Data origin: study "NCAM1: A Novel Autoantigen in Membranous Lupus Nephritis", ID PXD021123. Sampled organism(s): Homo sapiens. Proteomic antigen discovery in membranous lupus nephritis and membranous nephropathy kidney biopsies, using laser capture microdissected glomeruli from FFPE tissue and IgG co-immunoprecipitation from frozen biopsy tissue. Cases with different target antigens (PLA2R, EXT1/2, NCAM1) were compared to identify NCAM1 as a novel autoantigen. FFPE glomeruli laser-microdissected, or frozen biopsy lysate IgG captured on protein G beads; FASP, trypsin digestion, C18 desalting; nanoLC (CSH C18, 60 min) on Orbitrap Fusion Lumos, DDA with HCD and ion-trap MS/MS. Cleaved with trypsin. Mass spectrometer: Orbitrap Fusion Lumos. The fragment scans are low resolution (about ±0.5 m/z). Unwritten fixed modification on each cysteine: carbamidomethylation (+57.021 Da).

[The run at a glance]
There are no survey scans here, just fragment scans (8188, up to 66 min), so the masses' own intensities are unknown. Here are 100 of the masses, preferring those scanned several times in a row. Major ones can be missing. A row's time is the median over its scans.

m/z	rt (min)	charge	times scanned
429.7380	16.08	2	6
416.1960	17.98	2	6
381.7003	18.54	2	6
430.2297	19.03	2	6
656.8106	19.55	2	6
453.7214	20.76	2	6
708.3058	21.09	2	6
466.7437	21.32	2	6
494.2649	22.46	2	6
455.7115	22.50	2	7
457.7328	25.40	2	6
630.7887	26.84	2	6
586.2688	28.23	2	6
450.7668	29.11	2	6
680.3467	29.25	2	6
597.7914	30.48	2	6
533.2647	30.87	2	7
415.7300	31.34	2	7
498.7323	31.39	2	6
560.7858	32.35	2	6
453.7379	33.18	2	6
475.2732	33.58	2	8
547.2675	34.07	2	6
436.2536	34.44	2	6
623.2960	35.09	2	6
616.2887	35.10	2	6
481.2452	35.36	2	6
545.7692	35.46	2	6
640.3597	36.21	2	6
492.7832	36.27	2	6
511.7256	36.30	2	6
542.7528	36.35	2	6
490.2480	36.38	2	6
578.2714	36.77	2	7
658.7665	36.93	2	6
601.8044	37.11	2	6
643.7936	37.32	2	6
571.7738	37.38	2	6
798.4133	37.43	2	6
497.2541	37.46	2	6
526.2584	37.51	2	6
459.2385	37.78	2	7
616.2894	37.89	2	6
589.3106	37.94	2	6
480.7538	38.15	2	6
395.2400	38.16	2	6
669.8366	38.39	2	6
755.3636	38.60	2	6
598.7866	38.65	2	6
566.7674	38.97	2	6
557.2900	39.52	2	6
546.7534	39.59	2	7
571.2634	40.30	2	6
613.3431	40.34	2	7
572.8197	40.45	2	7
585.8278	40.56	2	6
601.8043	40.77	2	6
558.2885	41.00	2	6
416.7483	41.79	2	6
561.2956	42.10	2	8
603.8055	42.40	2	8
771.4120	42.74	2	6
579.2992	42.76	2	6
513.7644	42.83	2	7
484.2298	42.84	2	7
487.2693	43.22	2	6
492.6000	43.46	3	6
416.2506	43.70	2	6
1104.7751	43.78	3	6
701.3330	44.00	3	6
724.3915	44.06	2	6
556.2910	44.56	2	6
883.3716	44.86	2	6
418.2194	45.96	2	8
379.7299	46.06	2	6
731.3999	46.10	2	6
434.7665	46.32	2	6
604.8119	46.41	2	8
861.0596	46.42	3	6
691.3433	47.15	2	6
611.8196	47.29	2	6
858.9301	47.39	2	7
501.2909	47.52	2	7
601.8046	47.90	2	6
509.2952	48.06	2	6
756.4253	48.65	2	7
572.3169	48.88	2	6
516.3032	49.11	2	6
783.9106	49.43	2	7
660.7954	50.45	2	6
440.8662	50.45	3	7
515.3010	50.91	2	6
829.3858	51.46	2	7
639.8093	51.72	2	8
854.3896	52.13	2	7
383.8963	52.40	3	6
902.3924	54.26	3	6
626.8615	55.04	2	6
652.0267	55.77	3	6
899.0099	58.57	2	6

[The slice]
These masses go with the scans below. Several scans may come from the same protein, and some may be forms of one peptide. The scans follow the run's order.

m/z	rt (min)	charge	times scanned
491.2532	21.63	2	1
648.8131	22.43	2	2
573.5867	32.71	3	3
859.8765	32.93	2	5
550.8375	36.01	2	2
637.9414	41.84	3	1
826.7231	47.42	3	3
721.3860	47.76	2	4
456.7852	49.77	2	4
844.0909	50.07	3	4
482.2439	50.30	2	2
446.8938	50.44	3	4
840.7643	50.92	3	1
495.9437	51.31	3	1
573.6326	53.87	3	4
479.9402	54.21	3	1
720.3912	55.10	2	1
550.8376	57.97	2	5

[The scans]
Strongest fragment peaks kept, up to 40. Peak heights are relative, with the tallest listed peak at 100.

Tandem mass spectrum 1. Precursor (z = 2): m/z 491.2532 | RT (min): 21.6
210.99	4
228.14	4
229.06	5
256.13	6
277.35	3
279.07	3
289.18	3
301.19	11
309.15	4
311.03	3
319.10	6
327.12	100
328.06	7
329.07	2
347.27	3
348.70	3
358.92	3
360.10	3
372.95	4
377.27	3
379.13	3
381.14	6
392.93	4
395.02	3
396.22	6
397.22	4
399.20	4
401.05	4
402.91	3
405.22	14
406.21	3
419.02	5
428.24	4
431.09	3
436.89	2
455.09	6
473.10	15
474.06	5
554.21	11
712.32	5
Assignment: GDPGTPGVPGK
Confidence in the match: 95%
Source protein: Collagen alpha-1(IV) chain (COL4A1, P02462)
Peaks accounted for: y3 = 301.19, b4-H2O = 309.15, b4 = 327.12, y9(2+) = 405.22, b5 = 428.24, y6 = 554.21, y8 = 712.32

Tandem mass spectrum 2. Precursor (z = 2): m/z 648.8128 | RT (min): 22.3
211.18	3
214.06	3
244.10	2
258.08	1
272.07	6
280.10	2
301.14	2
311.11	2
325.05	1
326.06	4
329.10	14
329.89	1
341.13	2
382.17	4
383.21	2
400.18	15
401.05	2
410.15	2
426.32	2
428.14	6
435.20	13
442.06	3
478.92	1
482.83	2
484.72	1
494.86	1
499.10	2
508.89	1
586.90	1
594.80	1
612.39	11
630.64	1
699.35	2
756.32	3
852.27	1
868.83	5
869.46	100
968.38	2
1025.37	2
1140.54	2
Assignment: EEAAPEQAAAGPR
Confidence in the match: 90%
Source protein: Isoform 2 of Probable gluconokinase (IDNK, Q5T6J7-2)
Peaks accounted for: y2 = 272.07, y3 = 329.10, y4-H2O = 382.17, y4 = 400.18, a9 = 869.46, b11 = 1025.37

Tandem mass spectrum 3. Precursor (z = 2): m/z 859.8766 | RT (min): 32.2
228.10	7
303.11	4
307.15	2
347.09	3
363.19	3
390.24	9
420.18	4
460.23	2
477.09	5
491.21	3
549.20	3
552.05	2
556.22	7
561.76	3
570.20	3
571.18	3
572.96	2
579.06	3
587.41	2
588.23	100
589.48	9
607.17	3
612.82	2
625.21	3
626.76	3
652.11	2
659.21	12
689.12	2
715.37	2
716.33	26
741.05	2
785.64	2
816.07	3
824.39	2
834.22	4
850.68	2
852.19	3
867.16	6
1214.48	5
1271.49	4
Assignment: [Acetyl]-ANGGGGGGGSSGGGGGGGGSSLR
Confidence in the match: 60%
Source protein: Calcium-activated potassium channel subunit alpha-1 (KCNMA1, Q12791), if the peptide is right
Peaks accounted for: b2 = 228.10, b8-H2O = 552.05, b8 = 570.20

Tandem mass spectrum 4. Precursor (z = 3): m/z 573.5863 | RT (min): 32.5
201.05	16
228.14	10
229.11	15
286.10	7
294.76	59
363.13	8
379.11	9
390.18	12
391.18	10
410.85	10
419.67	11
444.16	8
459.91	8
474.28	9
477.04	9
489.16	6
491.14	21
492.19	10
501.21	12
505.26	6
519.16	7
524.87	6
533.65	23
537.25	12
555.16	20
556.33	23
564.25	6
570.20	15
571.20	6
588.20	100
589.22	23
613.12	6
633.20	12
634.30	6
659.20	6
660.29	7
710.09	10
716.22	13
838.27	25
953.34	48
Assignment: [Acetyl]-ANGGGGGGGSSGGGGGGGGSSLR
Confidence in the match: 60%
Source protein: Calcium-activated potassium channel subunit alpha-1 (KCNMA1, Q12791), if the peptide is right
Peaks accounted for: b2 = 228.14, y4-H2O = 444.16, y12(2+) = 459.91, y5-H2O = 501.21, y5 = 519.16, b8 = 570.20, b8 iso1 = 571.20, y7 = 633.20, y7 iso1 = 634.30, b21(2+) = 716.22

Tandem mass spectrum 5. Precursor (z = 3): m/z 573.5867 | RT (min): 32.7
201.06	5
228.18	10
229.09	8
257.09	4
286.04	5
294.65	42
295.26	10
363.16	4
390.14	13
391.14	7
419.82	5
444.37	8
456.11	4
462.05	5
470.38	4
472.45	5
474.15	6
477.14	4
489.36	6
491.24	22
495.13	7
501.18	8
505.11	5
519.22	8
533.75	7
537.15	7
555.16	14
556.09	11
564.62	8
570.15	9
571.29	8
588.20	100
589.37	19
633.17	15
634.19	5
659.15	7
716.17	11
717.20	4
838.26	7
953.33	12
Assignment: [Acetyl]-ANGGGGGGGSSGGGGGGGGSSLR
Confidence in the match: 90%
Source protein: Calcium-activated potassium channel subunit alpha-1 (KCNMA1, Q12791)
Peaks accounted for: b2 = 228.18, b6 = 456.11, y4 = 462.05, b7-H2O = 495.13, y5-H2O = 501.18, y5 = 519.22, b8 = 570.15, y7 = 633.17, y7 iso1 = 634.19, b21(2+) = 716.17

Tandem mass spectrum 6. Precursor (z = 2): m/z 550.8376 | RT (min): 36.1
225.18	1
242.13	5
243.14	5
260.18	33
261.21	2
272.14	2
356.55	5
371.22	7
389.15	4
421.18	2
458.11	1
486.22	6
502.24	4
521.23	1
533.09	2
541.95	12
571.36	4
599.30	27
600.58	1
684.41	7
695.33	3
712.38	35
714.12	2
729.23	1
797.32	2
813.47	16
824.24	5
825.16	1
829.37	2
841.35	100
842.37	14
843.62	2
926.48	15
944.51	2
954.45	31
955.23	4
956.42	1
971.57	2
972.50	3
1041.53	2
Assignment: EIEKVILTR
Confidence in the match: 75%
Peaks accounted for: b2 = 243.14, y3-H2O = 371.22, y3 = 389.15, y8(2+) = 486.22, y4 = 502.24, precursor-H2O(2+) = 541.95, a5 = 571.36, b5 = 599.30, a6 = 684.41, b6-NH3 = 695.33, b6 = 712.38, b8 = 926.48

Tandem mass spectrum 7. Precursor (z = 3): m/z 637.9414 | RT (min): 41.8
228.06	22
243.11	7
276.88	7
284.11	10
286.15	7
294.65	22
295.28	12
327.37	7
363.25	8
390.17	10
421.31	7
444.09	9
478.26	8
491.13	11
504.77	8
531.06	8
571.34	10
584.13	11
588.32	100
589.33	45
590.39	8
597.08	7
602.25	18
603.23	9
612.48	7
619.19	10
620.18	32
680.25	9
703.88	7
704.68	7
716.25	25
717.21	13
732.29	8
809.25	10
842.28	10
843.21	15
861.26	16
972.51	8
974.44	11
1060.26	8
Assignment: [Acetyl]-MADDAGAAGGPGGPGGPGMGNR
Confidence in the match: 60%
Source protein: Small ribosomal subunit protein uS5 (RPS2, P15880), if the peptide is right
Peaks accounted for: y14(2+) or b14(2+) = 584.13, y15(2+) = 620.18, y9 = 842.28

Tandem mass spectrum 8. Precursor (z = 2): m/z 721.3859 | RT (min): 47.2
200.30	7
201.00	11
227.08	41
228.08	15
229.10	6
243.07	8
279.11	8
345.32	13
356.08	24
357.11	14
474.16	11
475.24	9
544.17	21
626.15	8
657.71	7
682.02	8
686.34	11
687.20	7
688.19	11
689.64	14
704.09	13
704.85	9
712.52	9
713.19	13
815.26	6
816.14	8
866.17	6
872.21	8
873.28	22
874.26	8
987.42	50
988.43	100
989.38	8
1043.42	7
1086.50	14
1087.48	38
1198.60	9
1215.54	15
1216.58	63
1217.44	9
Assignment: LIEVNGQN[Deamidated]VEGLR
Confidence in the match: 45%
Alternatives: LIEVN[Deamidated]GQNVEGLR, 35%; LIEVNGQ[Deamidated]NVEGLR, 10%
The doubt is over which residue is modified.
Source protein: Na(+)/H(+) exchange regulatory cofactor NHE-RF2 (NHERF2, Q15599)
Peaks accounted for, taking the likeliest candidate: b2 = 227.08, b3 = 356.08, y4 = 474.16, y10(2+) = 544.17, b6 = 626.15, y6 = 688.19, precursor-H2O(2+) = 712.52, y8 = 873.28, y8 iso1 = 874.26, y9 = 987.42, y10 = 1086.50, y11 = 1215.54

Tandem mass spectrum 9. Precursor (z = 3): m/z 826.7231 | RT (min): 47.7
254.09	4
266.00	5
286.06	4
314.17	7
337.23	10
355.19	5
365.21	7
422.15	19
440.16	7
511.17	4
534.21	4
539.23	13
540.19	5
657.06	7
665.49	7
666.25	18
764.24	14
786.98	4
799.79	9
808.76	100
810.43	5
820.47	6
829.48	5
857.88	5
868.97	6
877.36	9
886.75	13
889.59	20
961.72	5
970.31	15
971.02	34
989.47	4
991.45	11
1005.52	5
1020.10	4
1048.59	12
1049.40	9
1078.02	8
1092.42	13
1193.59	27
Assignment: QFFDKVPAKHSYGMLFCSCR
Confidence in the match: 80%
Source protein: GDNF family receptor alpha-1 (GFRA1, P56159), if the peptide is right
Peaks accounted for: y5(2+) = 365.21, y3 = 422.15, b5 = 666.25, y12-H2O(2+) = 764.24, y13-H2O(2+) = 799.79, y13(2+) = 808.76, y16(2+) = 971.02, y9 = 1193.59

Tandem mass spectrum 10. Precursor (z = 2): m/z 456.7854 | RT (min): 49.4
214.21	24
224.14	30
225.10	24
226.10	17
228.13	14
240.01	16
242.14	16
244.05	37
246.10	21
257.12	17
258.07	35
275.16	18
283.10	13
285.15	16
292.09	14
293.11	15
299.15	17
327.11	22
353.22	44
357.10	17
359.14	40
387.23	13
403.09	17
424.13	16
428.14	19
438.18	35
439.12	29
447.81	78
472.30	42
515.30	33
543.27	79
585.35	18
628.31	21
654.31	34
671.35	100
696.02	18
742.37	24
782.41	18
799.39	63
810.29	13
Assignment: unidentified

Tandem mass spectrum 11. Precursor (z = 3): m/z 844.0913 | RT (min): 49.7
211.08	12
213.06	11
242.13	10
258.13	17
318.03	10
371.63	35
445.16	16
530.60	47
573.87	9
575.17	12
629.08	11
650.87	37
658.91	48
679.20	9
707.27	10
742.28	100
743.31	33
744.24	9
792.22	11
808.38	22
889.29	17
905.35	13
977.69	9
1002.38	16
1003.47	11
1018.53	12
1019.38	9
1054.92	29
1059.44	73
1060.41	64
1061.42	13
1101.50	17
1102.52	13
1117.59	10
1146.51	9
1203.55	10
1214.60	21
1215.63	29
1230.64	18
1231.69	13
Assignment: IVPLP[Oxidation]GPPGAEGLP[Oxidation]GSP[Oxidation]GFP[Oxidation]GPQGDR
Confidence in the match: 15%
Alternatives: IVPLP[Oxidation]GPP[Oxidation]GAEGLPGSP[Oxidation]GFP[Oxidation]GPQGDR, 10%; IVPLPGPP[Oxidation]GAEGLP[Oxidation]GSP[Oxidation]GFP[Oxidation]GPQGDR, 10%
The doubt is over which residue is modified.
Source protein: Collagen alpha-1(IV) chain (COL4A1, P02462), if the peptide is right
Peaks accounted for, taking the likeliest candidate: b2 = 213.06, y7(2+) = 371.63, y8(2+) = 445.16, y10(2+) = 530.60, y11(2+) = 573.87, y13(2+) = 658.91, y7 = 742.28, y7 iso1 = 743.31, y16(2+) = 808.38, y8 = 889.29, y22(2+) = 1054.92, y10 = 1059.44, b12 = 1101.50, b12 iso1 = 1102.52, y11 = 1146.51, y12 = 1203.55, b13 = 1214.60

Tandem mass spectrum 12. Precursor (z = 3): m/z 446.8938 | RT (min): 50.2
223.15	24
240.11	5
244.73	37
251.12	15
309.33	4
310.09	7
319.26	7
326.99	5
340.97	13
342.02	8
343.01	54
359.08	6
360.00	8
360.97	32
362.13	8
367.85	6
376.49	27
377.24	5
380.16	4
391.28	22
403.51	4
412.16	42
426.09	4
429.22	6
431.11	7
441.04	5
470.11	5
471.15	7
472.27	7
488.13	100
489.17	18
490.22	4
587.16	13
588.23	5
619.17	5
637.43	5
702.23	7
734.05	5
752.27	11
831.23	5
Assignment: EDIMVM[Oxidation]DTKLK
Confidence in the match: 80%
Alternatives: EDIM[Oxidation]VMDTKLK, 5%
The doubt is over which residue is modified.
Source protein: Inositol 1,4,5-trisphosphate-gated calcium channel ITPR1 (ITPR1, Q14643)
Peaks accounted for, taking the likeliest candidate: y6(3+) = 251.12, y6(2+) = 376.49, y5-NH3 = 587.16

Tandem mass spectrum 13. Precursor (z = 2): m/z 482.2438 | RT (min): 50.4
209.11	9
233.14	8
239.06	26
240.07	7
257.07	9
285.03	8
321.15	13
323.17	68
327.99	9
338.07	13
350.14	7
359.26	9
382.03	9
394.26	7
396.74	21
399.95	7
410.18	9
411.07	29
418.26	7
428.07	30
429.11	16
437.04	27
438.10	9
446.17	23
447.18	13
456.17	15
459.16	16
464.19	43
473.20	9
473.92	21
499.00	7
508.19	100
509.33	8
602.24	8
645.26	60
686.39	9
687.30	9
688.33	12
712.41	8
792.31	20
Assignment: GNFHAVYR
Confidence in the match: 95%
Source protein: Protein S100-A8 (S100A8, P05109)
Peaks accounted for: y5(2+) = 323.17, y2 = 338.07, y6(2+) = 396.74, a4 = 428.07, y3 = 437.04, b4 = 456.17, precursor-H2O(2+) = 473.20, y4 = 508.19, y4 iso1 = 509.33, y5 = 645.26, y6 = 792.31

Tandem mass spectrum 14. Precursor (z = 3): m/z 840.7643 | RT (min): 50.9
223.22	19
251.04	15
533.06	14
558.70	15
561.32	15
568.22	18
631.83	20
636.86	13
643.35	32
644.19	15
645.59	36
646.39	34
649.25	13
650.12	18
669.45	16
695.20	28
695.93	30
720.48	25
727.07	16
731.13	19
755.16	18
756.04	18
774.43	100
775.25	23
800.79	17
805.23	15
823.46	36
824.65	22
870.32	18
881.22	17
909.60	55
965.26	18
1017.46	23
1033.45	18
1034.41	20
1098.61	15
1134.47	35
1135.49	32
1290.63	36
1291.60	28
Assignment: GEALGGGGGSLGPGAGPPPLLLGSASDMK
Confidence in the match: 60%
Source protein: Protein FAM43A (FAM43A, Q8N2R8), if the peptide is right
Peaks accounted for: y7 or b18(2+) = 695.20, y16(2+) = 756.04, b20(2+) = 800.79, y10-NH3 = 1017.46, y10 = 1034.41

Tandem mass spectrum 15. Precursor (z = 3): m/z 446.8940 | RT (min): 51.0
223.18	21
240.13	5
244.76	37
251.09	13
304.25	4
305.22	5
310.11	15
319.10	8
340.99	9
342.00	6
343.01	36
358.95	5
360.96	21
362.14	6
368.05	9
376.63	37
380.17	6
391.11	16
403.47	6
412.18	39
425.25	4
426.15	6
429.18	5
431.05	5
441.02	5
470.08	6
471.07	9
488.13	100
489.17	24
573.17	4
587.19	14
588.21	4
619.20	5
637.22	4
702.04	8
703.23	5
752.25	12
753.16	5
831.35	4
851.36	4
Assignment: EDIMVM[Oxidation]DTKLK
Confidence in the match: 45%
Alternatives: EDIM[Oxidation]VMDTKLK, 20%
The doubt is over which residue is modified.
Source protein: Inositol 1,4,5-trisphosphate-gated calcium channel ITPR1 (ITPR1, Q14643), if the peptide is right
Peaks accounted for, taking the likeliest candidate: b2 = 244.76, y6(3+) = 251.09, b6(2+) = 368.05, y6(2+) = 376.63, b4-H2O or y4-H2O = 471.07, y5-NH3 = 587.19

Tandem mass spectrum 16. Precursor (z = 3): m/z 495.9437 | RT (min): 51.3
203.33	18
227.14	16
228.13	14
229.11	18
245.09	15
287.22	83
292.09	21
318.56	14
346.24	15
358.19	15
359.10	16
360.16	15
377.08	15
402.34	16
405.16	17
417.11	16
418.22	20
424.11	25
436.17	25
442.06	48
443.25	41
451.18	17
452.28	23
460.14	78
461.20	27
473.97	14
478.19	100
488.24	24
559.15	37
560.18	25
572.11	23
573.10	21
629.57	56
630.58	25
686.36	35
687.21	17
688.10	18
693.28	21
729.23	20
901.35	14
Assignment: QQTNTLLNLVWR
Confidence in the match: 75%
Source protein: Ubiquitin-protein ligase E3C (UBE3C, Q15386), if the peptide is right
Peaks accounted for: y4(2+) or b5(2+) = 287.22, y3-H2O = 442.06, y3 = 460.14, y3 iso1 = 461.20, y5 = 687.21

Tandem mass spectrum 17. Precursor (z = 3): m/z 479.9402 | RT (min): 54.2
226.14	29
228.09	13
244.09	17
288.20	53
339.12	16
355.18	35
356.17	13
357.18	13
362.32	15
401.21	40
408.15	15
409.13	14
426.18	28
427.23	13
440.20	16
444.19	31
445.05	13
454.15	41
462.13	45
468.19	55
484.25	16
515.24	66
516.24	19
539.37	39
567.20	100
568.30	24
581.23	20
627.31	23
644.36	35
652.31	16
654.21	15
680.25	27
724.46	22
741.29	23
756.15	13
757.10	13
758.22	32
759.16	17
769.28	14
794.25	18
Assignment: LPQEVLNENLLR
Confidence in the match: 99%
Source protein: Alpha-S1-casein (CSN1S1, P02662, Bos taurus), a common contaminant
Peaks accounted for: y2 = 288.20, b3 = 339.12, y3 = 401.21, a4 = 440.20, b8(2+) = 462.13, b4 = 468.19, y4 = 515.24, y4 iso1 = 516.24, b5 = 567.20, b5 iso1 = 568.30, y5-NH3 = 627.31, y5 = 644.36, b6 = 680.25, y6 = 758.22, y6 iso1 = 759.16, b7 = 794.25

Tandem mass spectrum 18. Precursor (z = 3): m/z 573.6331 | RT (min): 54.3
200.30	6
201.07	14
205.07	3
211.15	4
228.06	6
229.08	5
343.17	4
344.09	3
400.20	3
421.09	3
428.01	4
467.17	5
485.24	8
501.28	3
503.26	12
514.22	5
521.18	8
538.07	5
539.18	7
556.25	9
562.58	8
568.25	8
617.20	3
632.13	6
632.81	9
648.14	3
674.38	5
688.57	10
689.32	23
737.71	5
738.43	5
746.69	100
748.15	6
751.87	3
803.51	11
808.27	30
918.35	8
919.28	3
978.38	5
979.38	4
Assignment: NLDIERPTYTNLNR
Confidence in the match: 85%
Source protein: Tubulin alpha-1A chain (TUBA1A, Q71U36) (or a close relative)
Peaks accounted for: b2-NH3 = 211.15, b2 = 228.06, b3 = 343.17, y5 = 617.20, y10(2+) = 632.81, y11(2+) = 689.32, y12(2+) = 746.69, y8 = 978.38

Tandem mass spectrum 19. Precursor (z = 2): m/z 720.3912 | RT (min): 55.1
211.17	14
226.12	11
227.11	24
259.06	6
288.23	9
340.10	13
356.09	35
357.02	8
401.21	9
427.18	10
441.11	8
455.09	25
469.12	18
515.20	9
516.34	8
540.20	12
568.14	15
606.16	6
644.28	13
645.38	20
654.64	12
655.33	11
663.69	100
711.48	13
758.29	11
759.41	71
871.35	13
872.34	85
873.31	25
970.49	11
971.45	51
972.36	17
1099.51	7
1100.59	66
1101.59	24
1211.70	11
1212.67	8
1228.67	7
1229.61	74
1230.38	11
Assignment: EVQLVETGGGLIQP
Confidence in the match: 50%
Source protein: Immunoglobulin alpha-2 heavy chain (P0DOX2) (or a close relative), if the peptide is right
Peaks accounted for: b2-H2O = 211.17, y2-H2O = 226.12, y2-NH3 = 227.11, b3-NH3 or y3-NH3 = 340.10, precursor-H2O(2+) = 711.48, y9 = 871.35, y10 or b10 = 970.49, y12 = 1211.70, y12 iso1 = 1212.67

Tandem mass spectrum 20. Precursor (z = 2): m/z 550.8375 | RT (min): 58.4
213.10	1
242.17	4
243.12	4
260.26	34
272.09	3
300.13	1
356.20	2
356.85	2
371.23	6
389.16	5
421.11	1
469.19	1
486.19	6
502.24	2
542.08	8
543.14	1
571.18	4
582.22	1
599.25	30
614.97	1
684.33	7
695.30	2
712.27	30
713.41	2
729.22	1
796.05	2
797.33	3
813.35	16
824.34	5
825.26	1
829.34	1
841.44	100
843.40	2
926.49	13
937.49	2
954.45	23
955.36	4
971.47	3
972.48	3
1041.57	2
Assignment: KENKEVILK
Confidence in the match: 75%
Alternatives: EIEKVILTR, 5%
Another sequence also explains some of the peaks.
Peaks accounted for, taking the likeliest candidate: y2-H2O = 242.17, y2 = 260.26, precursor-H2O(2+) = 542.08, a7 = 813.35, b7-NH3 = 824.34, b7-NH3 iso1 = 825.26, b7 = 841.44, a8 = 926.49, b8 = 954.45, b8 iso1 = 955.36, y8 = 972.48

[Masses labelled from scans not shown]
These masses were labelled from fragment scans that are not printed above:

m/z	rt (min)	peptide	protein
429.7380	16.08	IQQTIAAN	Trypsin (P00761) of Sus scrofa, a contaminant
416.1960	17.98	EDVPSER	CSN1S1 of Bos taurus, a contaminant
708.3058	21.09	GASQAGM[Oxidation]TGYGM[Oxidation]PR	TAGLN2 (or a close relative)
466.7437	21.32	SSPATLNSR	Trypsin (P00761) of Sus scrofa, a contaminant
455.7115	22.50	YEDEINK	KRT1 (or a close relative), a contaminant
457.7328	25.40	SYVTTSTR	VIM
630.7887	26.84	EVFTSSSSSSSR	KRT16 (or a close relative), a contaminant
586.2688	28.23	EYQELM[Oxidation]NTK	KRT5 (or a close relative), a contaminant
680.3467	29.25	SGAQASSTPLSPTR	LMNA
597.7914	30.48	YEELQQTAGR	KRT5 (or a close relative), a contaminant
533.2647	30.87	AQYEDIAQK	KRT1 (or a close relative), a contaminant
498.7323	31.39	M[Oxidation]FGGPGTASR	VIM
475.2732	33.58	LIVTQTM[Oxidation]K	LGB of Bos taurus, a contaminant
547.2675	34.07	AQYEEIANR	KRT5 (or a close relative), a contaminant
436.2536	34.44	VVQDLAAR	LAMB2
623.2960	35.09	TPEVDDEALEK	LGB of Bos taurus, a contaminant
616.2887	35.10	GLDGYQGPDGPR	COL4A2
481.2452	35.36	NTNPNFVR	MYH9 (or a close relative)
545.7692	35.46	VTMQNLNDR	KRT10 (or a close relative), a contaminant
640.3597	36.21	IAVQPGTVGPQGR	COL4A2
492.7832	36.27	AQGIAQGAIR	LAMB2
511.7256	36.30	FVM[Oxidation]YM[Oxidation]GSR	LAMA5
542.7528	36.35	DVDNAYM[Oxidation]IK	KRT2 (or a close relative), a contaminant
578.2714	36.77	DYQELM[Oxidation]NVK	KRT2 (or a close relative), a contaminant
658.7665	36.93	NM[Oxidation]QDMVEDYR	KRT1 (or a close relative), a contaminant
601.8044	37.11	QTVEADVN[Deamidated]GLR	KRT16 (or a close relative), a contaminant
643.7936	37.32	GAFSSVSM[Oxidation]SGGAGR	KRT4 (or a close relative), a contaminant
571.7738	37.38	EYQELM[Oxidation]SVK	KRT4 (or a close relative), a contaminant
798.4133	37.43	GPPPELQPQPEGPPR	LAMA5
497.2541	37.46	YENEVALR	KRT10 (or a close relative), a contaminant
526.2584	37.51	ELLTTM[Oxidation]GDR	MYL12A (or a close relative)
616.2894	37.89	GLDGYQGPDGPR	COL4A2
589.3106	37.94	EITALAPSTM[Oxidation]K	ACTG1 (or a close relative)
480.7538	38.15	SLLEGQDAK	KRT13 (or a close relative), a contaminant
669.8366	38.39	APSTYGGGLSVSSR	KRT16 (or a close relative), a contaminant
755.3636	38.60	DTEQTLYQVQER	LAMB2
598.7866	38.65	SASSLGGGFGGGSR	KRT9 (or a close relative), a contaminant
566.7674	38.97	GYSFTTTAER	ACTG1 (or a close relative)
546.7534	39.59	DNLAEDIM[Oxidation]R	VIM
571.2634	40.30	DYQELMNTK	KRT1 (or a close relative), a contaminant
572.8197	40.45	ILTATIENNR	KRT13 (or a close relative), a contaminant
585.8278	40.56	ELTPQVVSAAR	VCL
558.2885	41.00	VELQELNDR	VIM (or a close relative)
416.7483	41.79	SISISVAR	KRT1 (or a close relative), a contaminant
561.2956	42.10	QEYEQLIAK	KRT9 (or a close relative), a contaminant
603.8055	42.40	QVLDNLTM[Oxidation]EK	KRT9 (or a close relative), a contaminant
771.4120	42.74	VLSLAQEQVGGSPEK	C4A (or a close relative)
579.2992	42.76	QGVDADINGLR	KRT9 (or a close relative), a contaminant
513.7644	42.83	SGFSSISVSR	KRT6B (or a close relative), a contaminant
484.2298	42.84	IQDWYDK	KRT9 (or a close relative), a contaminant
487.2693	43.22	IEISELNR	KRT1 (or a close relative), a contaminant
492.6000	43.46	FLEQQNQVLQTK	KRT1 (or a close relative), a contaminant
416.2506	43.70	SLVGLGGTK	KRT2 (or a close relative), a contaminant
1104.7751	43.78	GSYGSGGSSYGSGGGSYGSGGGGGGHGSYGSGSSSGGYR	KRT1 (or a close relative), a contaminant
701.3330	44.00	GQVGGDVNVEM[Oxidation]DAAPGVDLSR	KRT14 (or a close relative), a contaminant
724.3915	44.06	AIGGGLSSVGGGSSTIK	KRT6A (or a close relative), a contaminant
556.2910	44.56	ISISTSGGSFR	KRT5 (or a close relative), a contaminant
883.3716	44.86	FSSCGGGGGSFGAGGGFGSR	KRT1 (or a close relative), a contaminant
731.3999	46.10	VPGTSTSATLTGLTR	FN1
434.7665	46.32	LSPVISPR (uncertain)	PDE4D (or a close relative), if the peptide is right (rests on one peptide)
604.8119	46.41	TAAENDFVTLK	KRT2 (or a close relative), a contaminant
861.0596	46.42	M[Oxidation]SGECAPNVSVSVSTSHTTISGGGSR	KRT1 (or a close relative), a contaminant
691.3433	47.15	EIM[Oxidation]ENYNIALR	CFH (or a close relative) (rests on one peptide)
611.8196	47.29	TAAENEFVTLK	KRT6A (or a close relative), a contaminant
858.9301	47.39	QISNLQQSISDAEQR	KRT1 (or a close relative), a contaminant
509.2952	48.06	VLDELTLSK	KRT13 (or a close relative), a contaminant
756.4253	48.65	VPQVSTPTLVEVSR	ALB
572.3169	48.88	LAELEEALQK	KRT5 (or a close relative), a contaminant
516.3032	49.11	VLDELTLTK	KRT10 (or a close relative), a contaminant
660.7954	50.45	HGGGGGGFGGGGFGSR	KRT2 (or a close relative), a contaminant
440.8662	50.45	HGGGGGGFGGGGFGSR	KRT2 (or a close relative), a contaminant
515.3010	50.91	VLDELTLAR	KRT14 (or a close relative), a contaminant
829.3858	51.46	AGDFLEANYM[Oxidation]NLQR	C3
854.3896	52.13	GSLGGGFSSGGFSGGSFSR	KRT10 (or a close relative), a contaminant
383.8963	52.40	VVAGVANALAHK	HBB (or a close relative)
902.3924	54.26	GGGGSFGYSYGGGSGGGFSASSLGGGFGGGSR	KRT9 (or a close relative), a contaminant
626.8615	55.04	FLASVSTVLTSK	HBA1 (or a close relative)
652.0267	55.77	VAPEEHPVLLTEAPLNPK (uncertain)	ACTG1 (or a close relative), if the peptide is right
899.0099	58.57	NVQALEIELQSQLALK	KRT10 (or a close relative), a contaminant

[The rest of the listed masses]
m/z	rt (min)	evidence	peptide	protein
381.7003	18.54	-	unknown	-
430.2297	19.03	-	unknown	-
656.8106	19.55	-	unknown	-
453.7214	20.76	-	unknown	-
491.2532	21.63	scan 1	GDPGTPGVPGK	COL4A1
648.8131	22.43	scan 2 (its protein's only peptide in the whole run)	EEAAPEQAAAGPR	IDNK (rests on one peptide)
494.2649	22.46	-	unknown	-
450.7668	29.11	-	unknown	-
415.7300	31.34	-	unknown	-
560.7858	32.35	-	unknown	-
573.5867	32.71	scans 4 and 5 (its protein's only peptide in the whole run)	[Acetyl]-ANGGGGGGGSSGGGGGGGGSSLR	KCNMA1 (rests on one peptide)
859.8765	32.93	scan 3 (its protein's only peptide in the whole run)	[Acetyl]-ANGGGGGGGSSGGGGGGGGSSLR (uncertain)	KCNMA1, if the peptide is right (rests on one peptide)
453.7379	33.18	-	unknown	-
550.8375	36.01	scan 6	EIEKVILTR (uncertain)	-
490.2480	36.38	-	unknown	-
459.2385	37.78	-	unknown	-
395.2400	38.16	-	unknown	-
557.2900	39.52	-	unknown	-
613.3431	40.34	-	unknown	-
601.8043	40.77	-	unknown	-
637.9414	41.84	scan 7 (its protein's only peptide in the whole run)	[Acetyl]-MADDAGAAGGPGGPGGPGMGNR (uncertain)	RPS2, if the peptide is right (rests on one peptide)
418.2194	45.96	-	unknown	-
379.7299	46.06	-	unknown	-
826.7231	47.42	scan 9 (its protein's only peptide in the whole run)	QFFDKVPAKHSYGMLFCSCR (uncertain)	GFRA1, if the peptide is right (rests on one peptide)
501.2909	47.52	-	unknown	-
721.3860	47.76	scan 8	LIEVNGQN[Deamidated]VEGLR (site uncertain)	NHERF2
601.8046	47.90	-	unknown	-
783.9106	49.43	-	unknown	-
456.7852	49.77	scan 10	unknown	-
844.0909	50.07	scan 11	IVPLP[Oxidation]GPPGAEGLP[Oxidation]GSP[Oxidation]GFP[Oxidation]GPQGDR (only a guess)	COL4A1, if the peptide is right
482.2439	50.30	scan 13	GNFHAVYR	S100A8
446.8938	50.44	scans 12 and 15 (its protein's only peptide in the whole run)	EDIMVM[Oxidation]DTKLK (site uncertain)	ITPR1 (rests on one peptide)
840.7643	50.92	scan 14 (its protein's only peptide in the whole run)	GEALGGGGGSLGPGAGPPPLLLGSASDMK (uncertain)	FAM43A, if the peptide is right (rests on one peptide)
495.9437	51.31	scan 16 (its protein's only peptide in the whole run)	QQTNTLLNLVWR (uncertain)	UBE3C, if the peptide is right (rests on one peptide)
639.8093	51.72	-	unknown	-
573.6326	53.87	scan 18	NLDIERPTYTNLNR	TUBA1A (or a close relative)
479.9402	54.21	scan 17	LPQEVLNENLLR	CSN1S1 of Bos taurus, a contaminant
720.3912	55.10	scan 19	EVQLVETGGGLIQP (uncertain)	Immunoglobulin alpha-2 heavy chain (P0DOX2) (or a close relative), if the peptide is right
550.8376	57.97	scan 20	KENKEVILK (uncertain)	-